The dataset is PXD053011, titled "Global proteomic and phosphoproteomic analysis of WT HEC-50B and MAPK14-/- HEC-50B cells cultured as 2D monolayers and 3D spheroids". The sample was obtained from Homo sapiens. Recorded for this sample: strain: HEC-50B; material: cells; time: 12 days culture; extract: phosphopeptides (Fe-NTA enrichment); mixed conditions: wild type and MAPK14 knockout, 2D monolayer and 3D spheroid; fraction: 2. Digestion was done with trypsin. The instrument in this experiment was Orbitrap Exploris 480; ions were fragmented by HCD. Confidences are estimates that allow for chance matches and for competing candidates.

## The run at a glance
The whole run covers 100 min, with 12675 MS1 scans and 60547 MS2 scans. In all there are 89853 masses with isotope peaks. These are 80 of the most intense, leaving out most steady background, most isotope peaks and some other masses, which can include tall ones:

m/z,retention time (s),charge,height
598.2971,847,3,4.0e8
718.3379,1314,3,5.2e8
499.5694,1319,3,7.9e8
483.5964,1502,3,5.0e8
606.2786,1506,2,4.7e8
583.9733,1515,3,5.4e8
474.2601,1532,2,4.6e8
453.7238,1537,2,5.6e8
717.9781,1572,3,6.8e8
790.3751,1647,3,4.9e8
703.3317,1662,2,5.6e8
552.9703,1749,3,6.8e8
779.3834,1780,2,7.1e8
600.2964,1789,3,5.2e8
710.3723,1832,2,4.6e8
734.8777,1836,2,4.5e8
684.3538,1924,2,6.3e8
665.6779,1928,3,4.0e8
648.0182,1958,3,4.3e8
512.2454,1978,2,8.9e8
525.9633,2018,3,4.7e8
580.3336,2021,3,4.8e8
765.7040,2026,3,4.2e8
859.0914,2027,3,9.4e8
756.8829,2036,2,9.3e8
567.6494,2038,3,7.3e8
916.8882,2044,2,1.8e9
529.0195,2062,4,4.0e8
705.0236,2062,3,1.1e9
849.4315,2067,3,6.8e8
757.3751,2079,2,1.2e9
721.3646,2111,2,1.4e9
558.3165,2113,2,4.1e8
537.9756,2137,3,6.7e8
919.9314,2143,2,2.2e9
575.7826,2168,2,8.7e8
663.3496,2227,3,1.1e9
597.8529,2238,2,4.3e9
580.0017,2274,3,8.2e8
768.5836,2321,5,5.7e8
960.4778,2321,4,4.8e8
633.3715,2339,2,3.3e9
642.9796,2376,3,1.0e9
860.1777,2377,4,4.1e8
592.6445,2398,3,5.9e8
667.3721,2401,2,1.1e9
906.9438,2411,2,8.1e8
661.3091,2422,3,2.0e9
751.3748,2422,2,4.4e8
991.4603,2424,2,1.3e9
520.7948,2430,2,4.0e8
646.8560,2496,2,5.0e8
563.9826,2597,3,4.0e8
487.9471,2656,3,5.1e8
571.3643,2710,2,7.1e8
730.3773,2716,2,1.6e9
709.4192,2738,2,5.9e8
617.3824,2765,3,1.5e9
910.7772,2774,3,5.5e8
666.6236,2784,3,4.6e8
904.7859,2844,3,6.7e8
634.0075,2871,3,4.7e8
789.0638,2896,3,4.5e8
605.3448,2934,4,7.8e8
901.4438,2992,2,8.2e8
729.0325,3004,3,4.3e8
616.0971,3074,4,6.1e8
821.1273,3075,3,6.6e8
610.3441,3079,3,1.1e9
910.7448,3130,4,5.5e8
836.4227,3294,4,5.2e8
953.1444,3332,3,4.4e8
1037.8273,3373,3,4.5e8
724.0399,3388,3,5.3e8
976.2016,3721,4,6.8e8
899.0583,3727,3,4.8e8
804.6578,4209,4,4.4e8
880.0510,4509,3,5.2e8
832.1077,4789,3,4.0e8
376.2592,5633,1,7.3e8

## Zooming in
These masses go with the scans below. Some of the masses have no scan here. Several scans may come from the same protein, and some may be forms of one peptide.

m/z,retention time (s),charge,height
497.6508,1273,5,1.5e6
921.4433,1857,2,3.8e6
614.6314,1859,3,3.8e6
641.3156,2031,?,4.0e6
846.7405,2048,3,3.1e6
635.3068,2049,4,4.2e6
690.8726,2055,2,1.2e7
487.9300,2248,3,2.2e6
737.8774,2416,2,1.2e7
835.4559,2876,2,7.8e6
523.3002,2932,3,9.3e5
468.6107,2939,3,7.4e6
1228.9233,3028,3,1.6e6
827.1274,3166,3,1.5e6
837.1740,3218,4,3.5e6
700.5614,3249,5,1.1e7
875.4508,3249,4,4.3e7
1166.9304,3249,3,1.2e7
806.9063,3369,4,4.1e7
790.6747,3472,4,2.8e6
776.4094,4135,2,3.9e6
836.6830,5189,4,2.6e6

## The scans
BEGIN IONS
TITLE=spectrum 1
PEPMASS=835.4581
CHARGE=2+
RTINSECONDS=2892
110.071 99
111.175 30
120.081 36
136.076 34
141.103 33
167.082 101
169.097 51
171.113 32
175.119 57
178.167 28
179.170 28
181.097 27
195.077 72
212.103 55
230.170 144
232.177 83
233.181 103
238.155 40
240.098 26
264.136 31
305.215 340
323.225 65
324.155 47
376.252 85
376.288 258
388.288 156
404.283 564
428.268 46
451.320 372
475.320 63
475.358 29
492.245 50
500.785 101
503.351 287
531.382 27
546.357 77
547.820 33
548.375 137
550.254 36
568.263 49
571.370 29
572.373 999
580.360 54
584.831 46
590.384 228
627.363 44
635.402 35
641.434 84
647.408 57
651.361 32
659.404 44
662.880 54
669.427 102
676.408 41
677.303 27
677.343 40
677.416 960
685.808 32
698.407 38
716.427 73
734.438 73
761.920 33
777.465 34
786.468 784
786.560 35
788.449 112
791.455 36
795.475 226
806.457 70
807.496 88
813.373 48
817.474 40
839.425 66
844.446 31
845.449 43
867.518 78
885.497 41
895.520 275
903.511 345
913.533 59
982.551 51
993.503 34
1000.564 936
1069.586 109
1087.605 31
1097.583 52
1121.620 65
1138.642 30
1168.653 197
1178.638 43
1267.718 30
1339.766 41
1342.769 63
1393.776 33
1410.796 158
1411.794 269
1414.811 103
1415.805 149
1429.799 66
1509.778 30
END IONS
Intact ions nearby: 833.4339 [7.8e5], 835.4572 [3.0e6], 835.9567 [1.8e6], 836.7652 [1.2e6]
Assignment: [+304.2071]-VVS[+79.9663]PPEPEK[+304.2071] (0.99)
Fragment assignments:
b3-H3PO4 572.373
y3 677.416
y6 1000.564
prec-H3PO4++ 786.468
b1 404.283
y1 451.320
y5 903.511
cleaved tag 305.215
b2 503.351
b6-H3PO4 895.520
a1 376.288
y8-H3PO4 1168.653
y4-H2O 788.449
y7-H3PO4 1069.586
b4-H3PO4 669.427
y6++ 500.785
y4 806.457
b8-H3PO4 1121.620
y2 580.360
y6-H2O 982.551
int PPE 324.155
y8-H3PO4++ 584.831
y3-H2O 659.404
y5-H2O 885.497
int PPEPE 550.254
b6 993.503
a2 475.358

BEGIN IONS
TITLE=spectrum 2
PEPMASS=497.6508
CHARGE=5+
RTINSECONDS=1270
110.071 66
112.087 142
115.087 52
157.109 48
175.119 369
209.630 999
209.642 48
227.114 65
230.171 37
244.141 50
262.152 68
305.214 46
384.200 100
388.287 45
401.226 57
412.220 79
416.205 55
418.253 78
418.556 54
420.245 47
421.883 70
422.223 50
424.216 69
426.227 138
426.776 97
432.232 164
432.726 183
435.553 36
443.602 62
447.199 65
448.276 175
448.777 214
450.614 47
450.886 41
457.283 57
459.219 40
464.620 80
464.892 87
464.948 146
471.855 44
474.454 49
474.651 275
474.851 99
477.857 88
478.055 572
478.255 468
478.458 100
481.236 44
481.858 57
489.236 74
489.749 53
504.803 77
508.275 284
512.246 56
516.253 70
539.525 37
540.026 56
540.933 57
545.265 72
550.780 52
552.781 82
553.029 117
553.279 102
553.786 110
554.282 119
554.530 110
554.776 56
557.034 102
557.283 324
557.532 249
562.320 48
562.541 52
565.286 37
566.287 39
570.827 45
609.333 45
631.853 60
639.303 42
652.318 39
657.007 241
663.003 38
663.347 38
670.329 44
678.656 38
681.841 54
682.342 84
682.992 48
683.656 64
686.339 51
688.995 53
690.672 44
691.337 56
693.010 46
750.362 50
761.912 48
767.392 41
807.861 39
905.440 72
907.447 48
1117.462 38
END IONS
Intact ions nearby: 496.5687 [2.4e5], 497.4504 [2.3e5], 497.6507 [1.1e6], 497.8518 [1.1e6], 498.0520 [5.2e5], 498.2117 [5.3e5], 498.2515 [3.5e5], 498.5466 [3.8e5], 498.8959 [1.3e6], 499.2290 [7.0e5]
Assignment: no confident match

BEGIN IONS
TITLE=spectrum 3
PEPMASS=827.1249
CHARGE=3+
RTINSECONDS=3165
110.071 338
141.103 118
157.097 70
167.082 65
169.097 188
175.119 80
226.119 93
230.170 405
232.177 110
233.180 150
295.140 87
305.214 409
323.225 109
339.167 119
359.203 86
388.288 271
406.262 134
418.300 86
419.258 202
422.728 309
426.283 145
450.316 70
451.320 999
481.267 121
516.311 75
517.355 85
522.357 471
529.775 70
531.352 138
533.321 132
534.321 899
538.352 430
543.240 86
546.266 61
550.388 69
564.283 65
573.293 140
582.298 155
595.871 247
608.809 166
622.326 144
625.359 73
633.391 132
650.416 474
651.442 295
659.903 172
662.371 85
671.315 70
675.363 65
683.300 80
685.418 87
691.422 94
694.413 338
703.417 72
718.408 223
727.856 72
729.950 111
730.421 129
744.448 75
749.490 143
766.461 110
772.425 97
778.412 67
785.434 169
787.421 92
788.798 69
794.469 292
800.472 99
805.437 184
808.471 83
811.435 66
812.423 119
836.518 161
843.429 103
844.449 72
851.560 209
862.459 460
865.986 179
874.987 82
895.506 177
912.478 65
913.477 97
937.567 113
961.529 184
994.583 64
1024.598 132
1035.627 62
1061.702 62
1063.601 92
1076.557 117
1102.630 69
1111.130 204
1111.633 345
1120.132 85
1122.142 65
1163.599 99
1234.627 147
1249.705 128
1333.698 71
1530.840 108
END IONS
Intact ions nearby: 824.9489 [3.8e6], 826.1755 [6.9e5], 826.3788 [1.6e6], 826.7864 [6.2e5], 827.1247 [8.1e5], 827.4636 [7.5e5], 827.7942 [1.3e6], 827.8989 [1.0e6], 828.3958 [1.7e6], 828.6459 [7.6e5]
Assignment: [+304.2071]-NK[+304.2071]PLEQS[+79.9663]VEDLSK[+304.2071] (0.99)
Fragment assignments:
y1 451.320
y2 538.352
cleaved tag 305.214
b7-H3PO4++ 694.413
y3 651.442
prec-H3PO4+++ 794.469
b5++ 595.871
b2 851.560
b1 419.258
b10-H3PO4++ 865.986
y5 895.506
b6++ 659.903
b2++ 426.283
b4++ 531.352
y4 766.461
y11-H3PO4 1530.840
y7-H3PO4 1063.601
b9-H3PO4++ 808.471
y6 994.583
b4 1061.702

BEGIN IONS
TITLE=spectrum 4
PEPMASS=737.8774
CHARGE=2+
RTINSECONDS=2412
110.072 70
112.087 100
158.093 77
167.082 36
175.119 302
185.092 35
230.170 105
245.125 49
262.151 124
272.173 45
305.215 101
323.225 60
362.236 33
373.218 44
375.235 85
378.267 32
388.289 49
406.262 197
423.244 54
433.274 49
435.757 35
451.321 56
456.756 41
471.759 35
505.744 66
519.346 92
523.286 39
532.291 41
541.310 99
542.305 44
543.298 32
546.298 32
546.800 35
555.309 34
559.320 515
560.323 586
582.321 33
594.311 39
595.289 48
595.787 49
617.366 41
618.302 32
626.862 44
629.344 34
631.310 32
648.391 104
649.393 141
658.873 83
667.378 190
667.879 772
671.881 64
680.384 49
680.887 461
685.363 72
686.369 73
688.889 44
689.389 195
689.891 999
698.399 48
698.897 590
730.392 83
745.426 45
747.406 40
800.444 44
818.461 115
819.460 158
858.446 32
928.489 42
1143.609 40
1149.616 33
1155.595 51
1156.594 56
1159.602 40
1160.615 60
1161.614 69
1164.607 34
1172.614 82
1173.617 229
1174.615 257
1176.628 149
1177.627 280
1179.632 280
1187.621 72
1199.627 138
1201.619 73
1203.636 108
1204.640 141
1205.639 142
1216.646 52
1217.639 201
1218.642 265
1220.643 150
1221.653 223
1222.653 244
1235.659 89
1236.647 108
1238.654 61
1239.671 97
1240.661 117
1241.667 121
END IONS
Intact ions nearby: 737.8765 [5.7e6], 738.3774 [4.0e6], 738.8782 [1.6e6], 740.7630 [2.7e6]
Assignment: [+304.2071]-TIETS[+79.9663]PSLSR (0.90); [+304.2071]-TIET[+79.9663]SPSLSR (0.05)
The doubt is over which residue is modified.
Fragment assignments (top candidate):
y5 559.320
y1 175.119
b1 406.262
y2 262.151
b5-H3PO4 818.461
b3 648.391
cleaved tag 305.215
immonium R-NH3 112.087
y5-H2O 541.310
b2 519.346
y3 375.235
y1-NH3 158.093
y2-NH3 245.125
prec-H3PO4++ 688.889
a1 378.267

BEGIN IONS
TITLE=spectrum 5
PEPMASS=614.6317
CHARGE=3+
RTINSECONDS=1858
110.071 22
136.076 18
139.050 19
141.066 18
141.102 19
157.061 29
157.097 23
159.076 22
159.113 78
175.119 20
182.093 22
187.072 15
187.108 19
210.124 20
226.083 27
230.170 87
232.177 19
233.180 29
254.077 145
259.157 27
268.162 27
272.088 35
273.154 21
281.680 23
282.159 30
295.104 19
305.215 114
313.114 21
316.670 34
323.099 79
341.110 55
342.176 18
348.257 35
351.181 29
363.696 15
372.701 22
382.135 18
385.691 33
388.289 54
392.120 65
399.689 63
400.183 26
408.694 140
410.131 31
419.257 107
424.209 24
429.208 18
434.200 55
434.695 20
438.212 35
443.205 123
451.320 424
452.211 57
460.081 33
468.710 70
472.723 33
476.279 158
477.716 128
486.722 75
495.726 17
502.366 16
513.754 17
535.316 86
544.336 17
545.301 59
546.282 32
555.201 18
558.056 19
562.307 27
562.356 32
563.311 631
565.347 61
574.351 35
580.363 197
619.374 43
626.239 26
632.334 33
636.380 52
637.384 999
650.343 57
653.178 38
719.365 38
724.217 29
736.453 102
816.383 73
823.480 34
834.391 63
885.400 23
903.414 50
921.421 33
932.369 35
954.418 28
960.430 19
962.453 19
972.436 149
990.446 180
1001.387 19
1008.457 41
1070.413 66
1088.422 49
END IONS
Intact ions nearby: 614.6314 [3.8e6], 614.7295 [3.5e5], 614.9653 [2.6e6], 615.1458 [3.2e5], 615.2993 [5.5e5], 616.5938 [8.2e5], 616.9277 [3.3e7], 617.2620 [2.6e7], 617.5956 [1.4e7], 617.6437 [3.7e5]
Assignment: [+304.2071]-NGSSS[+79.9663]DSSVGEK[+304.2071] (0.90); [+304.2071]-NGSS[+79.9663]SDSSVGEK[+304.2071] (0.05)
The doubt is over which residue is modified.
Fragment assignments (top candidate):
y3 637.384
b3 563.311
y1 451.320
y2 580.363
b2 476.279
cleaved tag 305.215
b1 419.257
y4 736.453
a3 535.316
int SV-CO 159.113
b6-H3PO4 834.391
b3-H2O 545.301
b4 650.343
b8-H2O 1088.422
y3-H2O 619.374
b8-H3PO4 1008.457
b5-H3PO4 719.365
b6 932.369
y5 823.480
b7-H3PO4 921.421
b4-H2O 632.334
b3-NH3 546.282
y2-H2O 562.356
int VG 157.097
y2-H2O++ 281.680
int GE-CO 159.076
int SV 187.108
b7-H2O 1001.387
int GE 187.072

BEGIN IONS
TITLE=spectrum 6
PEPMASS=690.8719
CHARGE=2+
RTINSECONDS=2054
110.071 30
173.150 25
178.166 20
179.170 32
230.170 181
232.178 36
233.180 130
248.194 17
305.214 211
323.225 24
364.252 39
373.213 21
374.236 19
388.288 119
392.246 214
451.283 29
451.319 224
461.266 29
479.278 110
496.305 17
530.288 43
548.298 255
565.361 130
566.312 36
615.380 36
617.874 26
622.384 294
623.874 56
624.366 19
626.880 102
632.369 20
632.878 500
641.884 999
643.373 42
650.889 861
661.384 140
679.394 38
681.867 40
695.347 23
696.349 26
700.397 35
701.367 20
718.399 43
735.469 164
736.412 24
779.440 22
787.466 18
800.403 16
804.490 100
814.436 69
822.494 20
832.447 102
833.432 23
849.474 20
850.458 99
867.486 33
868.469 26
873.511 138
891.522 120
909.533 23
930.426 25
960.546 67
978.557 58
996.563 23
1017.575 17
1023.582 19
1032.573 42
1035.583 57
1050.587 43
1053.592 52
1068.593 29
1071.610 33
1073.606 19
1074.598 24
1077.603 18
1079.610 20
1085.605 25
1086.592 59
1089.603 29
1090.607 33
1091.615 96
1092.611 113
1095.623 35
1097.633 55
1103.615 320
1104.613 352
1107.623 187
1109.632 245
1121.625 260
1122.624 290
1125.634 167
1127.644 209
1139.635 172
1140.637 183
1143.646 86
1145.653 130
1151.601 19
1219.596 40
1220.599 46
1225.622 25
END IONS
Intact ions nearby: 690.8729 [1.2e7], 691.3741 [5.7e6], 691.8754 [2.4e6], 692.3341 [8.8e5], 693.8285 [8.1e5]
Assignment: [+304.2071]-SSS[+79.9663]LGNK[+304.2071] (0.98)
Fragment assignments:
prec-H3PO4++ 641.884
y3 622.384
b3-H3PO4 548.298
y1 451.319
b1 392.246
cleaved tag 305.214
y4 735.469
b4-H3PO4 661.384
y2 565.361
y6-H3PO4 891.522
b2 479.278
b6-H3PO4 832.447
y5-H3PO4 804.490
b5-H3PO4 718.399
prec-H2O++ 681.867
a1 364.252
b2-H2O 461.266
a2 451.283
b6 930.426

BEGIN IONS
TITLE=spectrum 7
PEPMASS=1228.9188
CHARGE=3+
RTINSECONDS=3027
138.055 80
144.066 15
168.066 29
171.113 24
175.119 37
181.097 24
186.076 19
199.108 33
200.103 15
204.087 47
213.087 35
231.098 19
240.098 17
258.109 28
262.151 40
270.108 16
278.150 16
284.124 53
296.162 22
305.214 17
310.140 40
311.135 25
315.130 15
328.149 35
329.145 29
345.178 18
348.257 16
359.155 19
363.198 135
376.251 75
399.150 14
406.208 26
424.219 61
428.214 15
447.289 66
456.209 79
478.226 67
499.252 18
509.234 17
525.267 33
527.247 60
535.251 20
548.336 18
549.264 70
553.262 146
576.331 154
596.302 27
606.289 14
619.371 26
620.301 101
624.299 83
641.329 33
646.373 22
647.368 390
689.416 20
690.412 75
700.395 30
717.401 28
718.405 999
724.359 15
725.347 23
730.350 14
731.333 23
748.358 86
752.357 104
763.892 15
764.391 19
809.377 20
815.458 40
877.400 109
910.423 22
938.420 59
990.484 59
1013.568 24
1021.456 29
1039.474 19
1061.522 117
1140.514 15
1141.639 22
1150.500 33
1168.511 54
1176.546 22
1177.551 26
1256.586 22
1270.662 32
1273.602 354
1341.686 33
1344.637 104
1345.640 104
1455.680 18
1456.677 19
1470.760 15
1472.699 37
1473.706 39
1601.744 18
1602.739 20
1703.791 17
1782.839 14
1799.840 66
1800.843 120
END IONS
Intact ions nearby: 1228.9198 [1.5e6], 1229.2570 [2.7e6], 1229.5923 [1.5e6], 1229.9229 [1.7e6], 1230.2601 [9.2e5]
Assignment: [+304.2071]-AAEAAPPTQEAQGETEPTEQAPDALEQAADTSR (0.99)
Fragment assignments:
b5 718.405
b4 647.368
y12 1273.602
b3 576.331
int PPTQE 553.262
y3 363.198
y17 isotope 1800.843
y10 1061.522
y8 877.400
y13 isotope 1345.640
y13 1344.637
y6 620.301
y7 748.358
int PPTQEA 624.299
int PTQE 456.209
a5 690.412
b1 376.251
y5 549.264
y4 478.226
b2 447.289
y17 1799.840
int PPTQ 424.219
int PTQEA 527.247
y9 990.484
int APD 284.124
b6 815.458
int TEP-H2O 310.140
y2 262.151
y14 isotope 1473.706
y14 1472.699
y1 175.119
int PD 213.087
int TEP 328.149
b11 1341.686
int PT 199.108
b10 1270.662
b5-H2O 700.395
int QEA 329.145
int QE 258.109
y11 isotope 1177.551
a4 619.371
int QEA-H2O 311.135
int PT-H2O 181.097
b8 1013.568
int PT-CO 171.113
y7-NH3 731.333
int PPT 296.162
y12-NH3 1256.586
y11 1176.546
y15 isotope 1602.739
y14-NH3 isotope 1456.677
int TQE 359.155
int ET 231.098
a3 548.336
y15 1601.744
y14-NH3 1455.680
cleaved tag 305.214
int QE-H2O 240.098
a1 348.257
int PPT-H2O 278.150
int AQ 200.103
int QGE 315.130
y7-H2O 730.350

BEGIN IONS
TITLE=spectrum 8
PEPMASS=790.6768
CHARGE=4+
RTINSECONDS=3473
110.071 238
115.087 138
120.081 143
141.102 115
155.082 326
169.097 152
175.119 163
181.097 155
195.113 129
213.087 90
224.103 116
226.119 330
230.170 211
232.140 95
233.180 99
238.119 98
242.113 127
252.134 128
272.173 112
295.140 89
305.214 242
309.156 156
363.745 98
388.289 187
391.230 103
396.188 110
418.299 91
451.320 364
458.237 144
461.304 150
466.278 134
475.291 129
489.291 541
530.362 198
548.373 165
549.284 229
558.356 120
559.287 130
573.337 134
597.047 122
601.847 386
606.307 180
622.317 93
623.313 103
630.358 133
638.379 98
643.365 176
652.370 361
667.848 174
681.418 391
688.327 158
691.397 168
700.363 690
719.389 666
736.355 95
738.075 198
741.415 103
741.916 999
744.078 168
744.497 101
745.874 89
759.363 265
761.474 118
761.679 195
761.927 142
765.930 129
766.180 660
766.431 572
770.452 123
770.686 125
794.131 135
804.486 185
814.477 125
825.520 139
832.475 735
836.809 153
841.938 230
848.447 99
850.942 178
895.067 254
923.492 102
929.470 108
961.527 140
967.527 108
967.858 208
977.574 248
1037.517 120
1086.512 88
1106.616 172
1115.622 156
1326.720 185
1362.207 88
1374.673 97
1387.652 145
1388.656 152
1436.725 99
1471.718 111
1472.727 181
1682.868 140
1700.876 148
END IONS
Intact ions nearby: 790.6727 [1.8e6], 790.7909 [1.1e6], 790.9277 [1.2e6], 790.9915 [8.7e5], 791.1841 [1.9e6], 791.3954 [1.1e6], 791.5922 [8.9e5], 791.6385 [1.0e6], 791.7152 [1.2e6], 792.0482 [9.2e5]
Assignment: [+304.2071]-EDGLLPK[+304.2071]PLS[+79.9663]SGGEEEEK[+304.2071]PR (0.50); [+304.2071]-EDGLLPK[+304.2071]PLSS[+79.9663]GGEEEEK[+304.2071]PR (0.40)
The doubt is over which residue is modified.
Fragment assignments (top candidate):
b5 832.475
b4 719.389
prec-H3PO4++++ 766.180
prec-H3PO4++++ isotope 766.431
b7++ 681.418
cleaved tag 305.214
b2 549.284
b3 606.307
y13-H3PO4++ 850.942
y9++ 667.848
a4 691.397
y1 175.119
y15-H3PO4++ 1115.622
y13-H3PO4 1700.876
b13-H2O++ 961.527
y2 272.173
y11-H3PO4++ 745.874

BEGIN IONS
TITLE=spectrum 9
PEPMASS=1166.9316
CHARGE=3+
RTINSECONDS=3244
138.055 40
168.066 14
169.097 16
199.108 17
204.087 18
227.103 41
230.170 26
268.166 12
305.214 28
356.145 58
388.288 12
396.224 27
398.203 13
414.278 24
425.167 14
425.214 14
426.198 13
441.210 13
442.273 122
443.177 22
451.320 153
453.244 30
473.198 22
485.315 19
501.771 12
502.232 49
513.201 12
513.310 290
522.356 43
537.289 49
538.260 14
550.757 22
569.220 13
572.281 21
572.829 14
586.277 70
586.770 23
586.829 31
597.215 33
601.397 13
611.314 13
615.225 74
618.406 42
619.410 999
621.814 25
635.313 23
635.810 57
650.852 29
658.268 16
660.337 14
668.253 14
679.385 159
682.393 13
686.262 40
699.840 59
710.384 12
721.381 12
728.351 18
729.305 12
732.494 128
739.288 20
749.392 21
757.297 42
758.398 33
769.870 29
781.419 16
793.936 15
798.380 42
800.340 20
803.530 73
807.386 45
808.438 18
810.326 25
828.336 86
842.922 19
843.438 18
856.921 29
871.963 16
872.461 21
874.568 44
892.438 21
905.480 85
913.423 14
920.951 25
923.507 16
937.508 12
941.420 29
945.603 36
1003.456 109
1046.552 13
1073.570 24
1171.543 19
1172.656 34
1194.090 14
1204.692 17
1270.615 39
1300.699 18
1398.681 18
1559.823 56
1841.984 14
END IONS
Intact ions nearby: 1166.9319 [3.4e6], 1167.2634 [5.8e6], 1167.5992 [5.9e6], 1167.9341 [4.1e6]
Assignment: [+304.2071]-HAPS[+79.9663]PEPAVQGTGVAGVPEESGDAAAIPAK[+304.2071] (0.99)
Fragment assignments:
y3 619.410
b2 513.310
b4-H3PO4 679.385
y1 451.320
y4 732.494
b1 442.273
b6 1003.456
b6-H3PO4 905.480
int PEESGD 615.225
y5 803.530
b8++ 586.277
b10++ 699.840
int PEE 356.145
b9++ 635.810
y13 1559.823
b6++ 502.232
b8-H3PO4++ 537.289
b13++ 807.386
y6 874.568
y2 522.356
b13-H2O++ 798.380
int PE 227.103
b9 1270.615
y7 945.603
b13-H3PO4++ 758.398
b6-H3PO4++ 453.244
b14++ 856.921
b10-H3PO4++ 650.852
b12-H2O++ 769.870
cleaved tag 305.214
int PAVQ 396.224
b16++ 920.951
b8-H3PO4 1073.570
a1 414.278
b7++ 550.757
int PEES 443.177
b16-H3PO4++ isotope 872.461
b15++ 892.438
a2 485.315
b8 1171.543
b10 1398.681
b11++ 728.351
b10-H3PO4 1300.699
int PE-CO 199.108
y10 1204.692
int AP 169.097
b16-H3PO4++ 871.963
b17-H3PO4 1841.984
y3-H2O 601.397
b7-H3PO4++ 501.771
int PAV 268.166

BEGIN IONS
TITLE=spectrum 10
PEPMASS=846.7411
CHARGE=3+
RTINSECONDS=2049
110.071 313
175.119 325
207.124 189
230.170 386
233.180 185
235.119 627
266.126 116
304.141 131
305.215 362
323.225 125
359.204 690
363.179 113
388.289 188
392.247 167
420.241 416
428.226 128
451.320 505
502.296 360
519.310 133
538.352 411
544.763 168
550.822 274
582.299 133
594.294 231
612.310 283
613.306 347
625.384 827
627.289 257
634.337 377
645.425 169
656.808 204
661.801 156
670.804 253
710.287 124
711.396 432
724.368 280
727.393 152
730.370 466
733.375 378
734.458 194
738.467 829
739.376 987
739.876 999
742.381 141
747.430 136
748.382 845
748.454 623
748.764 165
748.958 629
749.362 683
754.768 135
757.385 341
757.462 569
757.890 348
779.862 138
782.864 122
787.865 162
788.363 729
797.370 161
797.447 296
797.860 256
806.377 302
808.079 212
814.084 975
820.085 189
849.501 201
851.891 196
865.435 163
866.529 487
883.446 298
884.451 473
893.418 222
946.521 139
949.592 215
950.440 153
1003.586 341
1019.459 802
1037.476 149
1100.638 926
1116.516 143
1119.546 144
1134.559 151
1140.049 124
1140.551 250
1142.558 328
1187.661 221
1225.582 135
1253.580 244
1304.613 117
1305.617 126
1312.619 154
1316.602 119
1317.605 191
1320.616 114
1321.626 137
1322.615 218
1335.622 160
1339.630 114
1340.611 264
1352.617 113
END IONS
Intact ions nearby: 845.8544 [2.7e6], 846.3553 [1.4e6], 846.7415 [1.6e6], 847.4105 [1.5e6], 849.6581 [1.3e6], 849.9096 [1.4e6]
Assignment: [+304.2071]-DVDDGSGS[+79.9663]PHSPHQLSSK[+304.2071] (0.98)
Fragment assignments:
prec-H3PO4+++ 814.084
y7 1100.638
y4 738.467
y3 625.384
b8-H3PO4 1019.459
b4 749.362
int PH 235.119
y1 451.320
y5 866.529
y10++ 711.396
b1 420.241
y2 538.352
b3 634.337
cleaved tag 305.215
y6++ 502.296
y6 1003.586
immonium H 110.071
y7++ 550.822
b11-H3PO4 1340.611
b10-H3PO4++ 627.289
b11-H3PO4++ 670.804
b10-H3PO4 1253.580
b6 893.418
y8 1187.661
y5-NH3 849.501
b14-H3PO4++ 851.891
int PH-CO 207.124
a1 392.247
b13-H3PO4++ 787.865
b7 950.440
b9-H3PO4 1116.516
b2 519.310
int HQ 266.126
int PHQ 363.179

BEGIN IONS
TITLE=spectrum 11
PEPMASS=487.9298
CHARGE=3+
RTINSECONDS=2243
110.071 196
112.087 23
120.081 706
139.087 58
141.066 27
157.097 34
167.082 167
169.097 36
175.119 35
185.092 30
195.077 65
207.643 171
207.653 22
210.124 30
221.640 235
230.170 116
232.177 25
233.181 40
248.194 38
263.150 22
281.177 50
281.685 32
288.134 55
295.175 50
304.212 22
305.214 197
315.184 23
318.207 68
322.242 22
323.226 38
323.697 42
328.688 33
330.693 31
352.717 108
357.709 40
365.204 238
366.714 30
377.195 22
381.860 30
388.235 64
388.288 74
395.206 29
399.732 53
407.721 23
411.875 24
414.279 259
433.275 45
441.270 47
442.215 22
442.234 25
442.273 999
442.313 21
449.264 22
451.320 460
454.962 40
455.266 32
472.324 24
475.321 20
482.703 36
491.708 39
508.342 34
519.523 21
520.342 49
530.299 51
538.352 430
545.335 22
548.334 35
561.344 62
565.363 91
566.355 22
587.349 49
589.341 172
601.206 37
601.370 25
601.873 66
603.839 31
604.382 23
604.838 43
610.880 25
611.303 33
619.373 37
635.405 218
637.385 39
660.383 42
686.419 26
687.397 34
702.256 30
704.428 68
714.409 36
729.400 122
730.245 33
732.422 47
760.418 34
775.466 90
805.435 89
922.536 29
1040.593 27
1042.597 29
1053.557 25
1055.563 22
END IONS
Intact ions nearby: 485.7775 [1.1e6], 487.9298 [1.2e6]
Assignment: [+304.2071]-HFAS[+79.9663]PSK[+304.2071] (0.99)
Fragment assignments:
b1 442.273
immonium F 120.081
y1 451.320
y2 538.352
a1 414.279
b4-H3PO4++ 365.204
b1++ 221.640
y3 635.405
cleaved tag 305.214
immonium H 110.071
b2 589.341
int PS-H2O 167.082
b4-H3PO4 729.400
y4-H3PO4++ 352.717
y5-H3PO4 775.466
y3++ 318.207
y4-H3PO4 704.428
y5-H3PO4++ 388.235
a2 561.344
b2++ 295.175
y2-H2O 520.342
b3 660.383
int PS-CO 157.097
prec-H3PO4+++ 455.266
b3++ 330.693
int PS 185.092
y6-H3PO4 922.536

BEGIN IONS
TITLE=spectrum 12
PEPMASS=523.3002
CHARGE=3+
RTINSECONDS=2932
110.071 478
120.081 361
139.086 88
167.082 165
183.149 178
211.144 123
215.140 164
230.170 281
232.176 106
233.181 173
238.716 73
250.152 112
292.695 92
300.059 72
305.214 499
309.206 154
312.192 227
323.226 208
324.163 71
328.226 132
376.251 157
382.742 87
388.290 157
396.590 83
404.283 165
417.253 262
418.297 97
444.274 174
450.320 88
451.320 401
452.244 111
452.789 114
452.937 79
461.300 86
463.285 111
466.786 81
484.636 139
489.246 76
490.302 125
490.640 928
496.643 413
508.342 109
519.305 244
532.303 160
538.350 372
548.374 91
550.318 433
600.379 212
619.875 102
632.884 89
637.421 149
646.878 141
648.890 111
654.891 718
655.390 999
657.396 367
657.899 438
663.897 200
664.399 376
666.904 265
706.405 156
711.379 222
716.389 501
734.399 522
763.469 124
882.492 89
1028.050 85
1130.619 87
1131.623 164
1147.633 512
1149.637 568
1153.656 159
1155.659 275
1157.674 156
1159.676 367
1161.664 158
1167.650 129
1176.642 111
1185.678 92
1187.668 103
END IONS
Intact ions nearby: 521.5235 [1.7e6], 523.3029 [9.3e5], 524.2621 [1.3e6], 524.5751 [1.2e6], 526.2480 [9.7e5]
Assignment: [+304.2071]-VGRFS[+79.9663]VSK[+304.2071] (0.99)
Fragment assignments:
prec-H3PO4+++ 490.640
cleaved tag 305.214
y1 451.320
y2 538.350
immonium F 120.081
b5-H3PO4++ 417.253
b3-NH3 600.379
b1 404.283
b3++ 309.206
y3 637.421
b4++ 382.742
b2 461.300
b6-H3PO4++ 466.786

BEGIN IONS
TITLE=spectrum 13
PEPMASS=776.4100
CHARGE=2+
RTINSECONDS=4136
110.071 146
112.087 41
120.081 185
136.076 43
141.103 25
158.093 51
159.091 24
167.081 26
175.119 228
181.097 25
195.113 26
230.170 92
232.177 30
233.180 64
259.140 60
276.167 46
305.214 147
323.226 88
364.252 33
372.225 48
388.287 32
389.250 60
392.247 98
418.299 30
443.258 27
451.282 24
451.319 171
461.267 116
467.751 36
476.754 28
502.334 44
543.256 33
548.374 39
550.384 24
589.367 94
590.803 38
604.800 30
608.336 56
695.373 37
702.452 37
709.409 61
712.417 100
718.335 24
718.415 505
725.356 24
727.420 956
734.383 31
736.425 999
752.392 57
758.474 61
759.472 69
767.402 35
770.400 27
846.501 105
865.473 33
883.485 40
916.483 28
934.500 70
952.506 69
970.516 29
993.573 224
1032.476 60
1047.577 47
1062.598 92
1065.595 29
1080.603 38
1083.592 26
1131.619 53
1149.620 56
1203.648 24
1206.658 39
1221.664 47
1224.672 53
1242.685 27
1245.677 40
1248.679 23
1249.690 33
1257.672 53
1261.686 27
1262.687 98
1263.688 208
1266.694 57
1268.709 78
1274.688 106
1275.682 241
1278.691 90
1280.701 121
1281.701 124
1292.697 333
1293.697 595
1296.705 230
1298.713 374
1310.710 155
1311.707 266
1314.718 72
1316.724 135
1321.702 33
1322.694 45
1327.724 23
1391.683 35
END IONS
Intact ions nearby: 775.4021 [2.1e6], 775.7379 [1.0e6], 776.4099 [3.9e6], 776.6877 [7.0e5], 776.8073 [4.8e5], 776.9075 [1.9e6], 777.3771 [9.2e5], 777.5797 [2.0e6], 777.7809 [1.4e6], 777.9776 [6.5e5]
Assignment: [+304.2071]-SS[+79.9663]FSGISILTR (0.95)
Fragment assignments:
prec-H3PO4++ 727.420
y1 175.119
y9 993.573
immonium F 120.081
cleaved tag 305.214
b2-H3PO4 461.267
y8 846.501
b1 392.247
y5 589.367
y10-H3PO4 1062.598
y7 759.472
b7-H3PO4 952.506
y2-NH3 259.140
y3 389.250
b7-H2O 1032.476
b5-H3PO4 752.392
b3-H3PO4 608.336
y1-NH3 158.093
y3-NH3 372.225
y2 276.167
y4 502.334
immonium R-NH3 112.087
b4-H3PO4 695.373
y6 702.452
prec-H2O++ 767.402
b6-H3PO4 865.473
a1 364.252
b8-H3PO4 1065.595

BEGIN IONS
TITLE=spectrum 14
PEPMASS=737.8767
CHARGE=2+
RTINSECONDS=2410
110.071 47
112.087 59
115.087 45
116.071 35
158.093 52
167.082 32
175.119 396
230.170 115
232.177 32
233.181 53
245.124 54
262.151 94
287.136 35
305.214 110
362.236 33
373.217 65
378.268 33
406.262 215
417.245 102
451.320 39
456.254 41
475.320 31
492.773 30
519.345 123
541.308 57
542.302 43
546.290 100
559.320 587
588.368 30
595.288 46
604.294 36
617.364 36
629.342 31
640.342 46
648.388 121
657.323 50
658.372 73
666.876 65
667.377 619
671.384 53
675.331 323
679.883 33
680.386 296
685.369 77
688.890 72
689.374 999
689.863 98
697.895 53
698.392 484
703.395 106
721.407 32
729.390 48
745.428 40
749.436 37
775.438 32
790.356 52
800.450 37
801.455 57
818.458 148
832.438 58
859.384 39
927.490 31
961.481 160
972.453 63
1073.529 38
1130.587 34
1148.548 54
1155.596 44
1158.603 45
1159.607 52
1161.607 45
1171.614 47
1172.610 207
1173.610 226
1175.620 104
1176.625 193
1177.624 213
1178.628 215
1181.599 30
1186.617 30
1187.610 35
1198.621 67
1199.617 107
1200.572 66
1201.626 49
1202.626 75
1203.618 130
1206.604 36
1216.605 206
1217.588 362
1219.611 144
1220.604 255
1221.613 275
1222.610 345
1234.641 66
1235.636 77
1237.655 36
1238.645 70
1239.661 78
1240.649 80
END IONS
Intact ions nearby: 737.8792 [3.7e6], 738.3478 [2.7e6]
The same precursor as scan 4 and at about the same time. The peaks in common include scan 4's b1, b2, b3, y1, y2 and y5.
Assignment: [+304.2071]-TIETS[+79.9663]PSLSR (0.99)
Fragment assignments:
y5 559.320
y1 175.119
b1 406.262
b5-H3PO4 818.458
b2 519.345
b3 648.388
cleaved tag 305.214
y2 262.151
prec-H3PO4++ 688.890
immonium R-NH3 112.087
y5-H2O 541.308
y2-NH3 245.124
y1-NH3 158.093
y7-H3PO4 729.390
b4 749.436
a1 378.268

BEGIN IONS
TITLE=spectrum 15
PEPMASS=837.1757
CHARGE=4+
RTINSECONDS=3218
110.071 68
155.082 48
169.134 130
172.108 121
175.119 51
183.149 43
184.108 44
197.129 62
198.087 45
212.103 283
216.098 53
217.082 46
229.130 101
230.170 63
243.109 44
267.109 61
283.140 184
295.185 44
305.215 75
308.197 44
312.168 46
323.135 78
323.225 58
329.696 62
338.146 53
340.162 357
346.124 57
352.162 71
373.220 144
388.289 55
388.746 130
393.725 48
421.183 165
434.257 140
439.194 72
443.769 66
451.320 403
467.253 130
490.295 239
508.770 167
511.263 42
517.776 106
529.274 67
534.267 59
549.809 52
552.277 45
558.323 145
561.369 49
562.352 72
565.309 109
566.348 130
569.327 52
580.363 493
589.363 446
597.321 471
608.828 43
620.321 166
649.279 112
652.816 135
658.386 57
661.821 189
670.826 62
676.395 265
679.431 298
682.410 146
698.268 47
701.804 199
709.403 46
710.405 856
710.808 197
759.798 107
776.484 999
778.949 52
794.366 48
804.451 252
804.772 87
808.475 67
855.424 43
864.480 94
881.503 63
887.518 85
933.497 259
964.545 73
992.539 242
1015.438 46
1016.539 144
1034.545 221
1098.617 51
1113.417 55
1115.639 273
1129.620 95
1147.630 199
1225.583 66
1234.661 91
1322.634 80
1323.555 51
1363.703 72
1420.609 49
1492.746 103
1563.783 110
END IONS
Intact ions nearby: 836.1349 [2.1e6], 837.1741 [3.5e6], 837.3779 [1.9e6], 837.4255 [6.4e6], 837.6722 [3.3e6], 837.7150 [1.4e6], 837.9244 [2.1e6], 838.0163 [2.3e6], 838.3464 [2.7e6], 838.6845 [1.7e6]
Assignment: [+304.2071]-GQVSQETLSEEASS[+79.9663]QATLPNQPVEK[+304.2071] (0.40); [+304.2071]-GQVSQETLSEEAS[+79.9663]SQATLPNQPVEK[+304.2071] (0.35); [+304.2071]-GQVSQETLSEEASSQAT[+79.9663]LPNQPVEK[+304.2071] (0.20)
The doubt is over which residue is modified.
Fragment assignments (top candidate):
y4 776.484
y2 580.363
b3 589.363
y1 451.320
int PNQ 340.162
y3 679.431
int PN 212.103
y7 1115.639
b4 676.395
b6 933.497
b5 804.451
b2 490.295
b7 1034.545
b8 1147.630
y7++ 558.323
b7-H2O 1016.539
y4++ 388.746
int PV-CO 169.134
b12 1563.783
b11 1492.746
b8-H2O 1129.620
b9 1234.661
y5-NH3 887.518
cleaved tag 305.215
b10 1363.703
y2-H2O 562.352
y5-H2O++ 443.769
int PV 197.129
b4-H2O 658.386
int SEE 346.124
int SQ 216.098
y7-NH3++ 549.809
y7-NH3 1098.617
a3 561.369
int SE 217.082
int SQ-H2O 198.087
int PN-CO 184.108
int NQ 243.109

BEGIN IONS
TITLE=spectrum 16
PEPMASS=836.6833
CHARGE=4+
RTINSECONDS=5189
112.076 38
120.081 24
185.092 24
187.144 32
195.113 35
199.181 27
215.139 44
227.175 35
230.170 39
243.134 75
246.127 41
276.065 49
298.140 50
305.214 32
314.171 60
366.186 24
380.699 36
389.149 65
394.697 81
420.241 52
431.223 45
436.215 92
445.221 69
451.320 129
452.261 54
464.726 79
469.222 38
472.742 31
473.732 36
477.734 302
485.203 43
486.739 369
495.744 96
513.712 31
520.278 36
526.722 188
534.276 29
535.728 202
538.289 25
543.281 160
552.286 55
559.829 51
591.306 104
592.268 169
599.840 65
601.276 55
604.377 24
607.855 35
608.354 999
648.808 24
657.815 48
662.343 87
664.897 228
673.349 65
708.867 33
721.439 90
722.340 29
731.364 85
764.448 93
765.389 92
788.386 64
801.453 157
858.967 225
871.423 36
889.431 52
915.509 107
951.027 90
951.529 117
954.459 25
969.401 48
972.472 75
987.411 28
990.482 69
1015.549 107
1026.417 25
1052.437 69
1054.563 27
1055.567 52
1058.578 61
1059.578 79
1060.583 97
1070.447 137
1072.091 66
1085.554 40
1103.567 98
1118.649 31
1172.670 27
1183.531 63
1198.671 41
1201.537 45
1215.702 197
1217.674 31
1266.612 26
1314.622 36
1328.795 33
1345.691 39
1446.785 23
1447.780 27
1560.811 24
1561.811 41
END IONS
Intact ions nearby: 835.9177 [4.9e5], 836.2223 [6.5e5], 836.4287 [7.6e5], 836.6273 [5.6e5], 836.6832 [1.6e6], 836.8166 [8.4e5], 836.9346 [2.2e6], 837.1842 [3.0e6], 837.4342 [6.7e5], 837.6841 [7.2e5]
Assignment: [+304.2071]-DGNAS[+79.9663]GTTLLEALDC[+57.0215]ILPPTRPTDK[+304.2071] (0.99)
Fragment assignments:
y8++ 608.354
y9++ 664.897
y12++ 858.967
y8 1215.702
y11++ 801.453
b8-H2O 1070.447
y1 451.320
y14++ isotope 951.529
y13++ 915.509
y15++ 1015.549
b3 591.306
b9-H3PO4 1103.567
y4 764.448
y10++ 721.439
y14++ 951.027
b4 662.343
b5-H3PO4 731.364
int LE 243.134
b8-H3PO4 990.482
y16++ 1072.091
int LDC[+57.0215] 389.149
y8-NH3++ 599.840
b6-H3PO4 788.386
b9-H2O 1183.531
int LEA 314.171
y5-NH3++ 452.261
b7-H3PO4 889.431
b1 420.241
y7++ 559.829
int DC[+57.0215] 276.065
b7-H2O 969.401
b9 1201.537
int TL 215.139
y8-NH3 1198.671
b11-H3PO4 1345.691
b10 1314.622
int LL 227.175
int PP 195.113
y9 1328.795
cleaved tag 305.214
int TL-CO 187.144
y7 1118.649
b7 987.411
int LL-CO 199.181

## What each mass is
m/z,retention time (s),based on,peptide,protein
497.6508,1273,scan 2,no label,-
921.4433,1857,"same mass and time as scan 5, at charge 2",[+304.2071]-NGSSS[+79.9663]DSSVGEK[+304.2071] (site uncertain),WNK1
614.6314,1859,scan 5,[+304.2071]-NGSSS[+79.9663]DSSVGEK[+304.2071] (site uncertain),WNK1
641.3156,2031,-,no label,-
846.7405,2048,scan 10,[+304.2071]-DVDDGSGS[+79.9663]PHSPHQLSSK[+304.2071],WNK1
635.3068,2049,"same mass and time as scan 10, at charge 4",[+304.2071]-DVDDGSGS[+79.9663]PHSPHQLSSK[+304.2071],WNK1
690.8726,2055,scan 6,[+304.2071]-SSS[+79.9663]LGNK[+304.2071],WNK1 (or a close relative)
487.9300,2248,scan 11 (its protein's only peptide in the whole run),[+304.2071]-HFAS[+79.9663]PSK[+304.2071],GTF3A (rests on one peptide)
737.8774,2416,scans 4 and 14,[+304.2071]-TIETS[+79.9663]PSLSR,FANCI
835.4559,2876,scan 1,[+304.2071]-VVS[+79.9663]PPEPEK[+304.2071],CCAR2
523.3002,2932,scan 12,[+304.2071]-VGRFS[+79.9663]VSK[+304.2071],WNK1
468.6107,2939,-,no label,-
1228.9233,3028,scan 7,[+304.2071]-AAEAAPPTQEAQGETEPTEQAPDALEQAADTSR,CCAR2
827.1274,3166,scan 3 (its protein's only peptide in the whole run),[+304.2071]-NK[+304.2071]PLEQS[+79.9663]VEDLSK[+304.2071],FMNL1 (rests on one peptide)
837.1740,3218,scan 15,[+304.2071]-GQVSQETLSEEASS[+79.9663]QATLPNQPVEK[+304.2071] (site uncertain),FANCI
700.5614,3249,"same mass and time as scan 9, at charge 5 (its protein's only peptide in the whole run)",[+304.2071]-HAPS[+79.9663]PEPAVQGTGVAGVPEESGDAAAIPAK[+304.2071],UNG (rests on one peptide)
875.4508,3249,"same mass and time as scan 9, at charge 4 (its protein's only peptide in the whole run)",[+304.2071]-HAPS[+79.9663]PEPAVQGTGVAGVPEESGDAAAIPAK[+304.2071],UNG (rests on one peptide)
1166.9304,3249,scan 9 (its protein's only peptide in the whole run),[+304.2071]-HAPS[+79.9663]PEPAVQGTGVAGVPEESGDAAAIPAK[+304.2071],UNG (rests on one peptide)
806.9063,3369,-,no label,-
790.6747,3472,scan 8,[+304.2071]-EDGLLPK[+304.2071]PLS[+79.9663]SGGEEEEK[+304.2071]PR (site uncertain),CCAR2
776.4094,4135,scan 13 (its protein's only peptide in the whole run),[+304.2071]-SS[+79.9663]FSGISILTR,R3HDM2 (rests on one peptide)
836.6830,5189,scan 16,[+304.2071]-DGNAS[+79.9663]GTTLLEALDC[+57.0215]ILPPTRPTDK[+304.2071],EEF1A1 (or a close relative)

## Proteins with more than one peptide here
- Scans 1, 7 and 8: 3 peptides of Cell cycle and apoptosis regulator protein 2 (CCAR2, Q8N163). These scans cover residues 447-479, 567-575 and 617-636 of its 923 residues.
- Scans 4, 14 and 15: 2 peptides of Fanconi anemia group I protein (FANCI, Q9NVI1). These scans cover residues 403-412 and 1108-1132 of its 1328 residues.
- Scans 5, 6, 10 and 12: 4 peptides of Serine/threonine-protein kinase WNK1 (WNK1, Q9H4A3). These scans cover residues 27-38, 1955-1962, 2022-2039 and 2138-2144 of its 2382 residues. 1 of the peptides could also come from a close relative.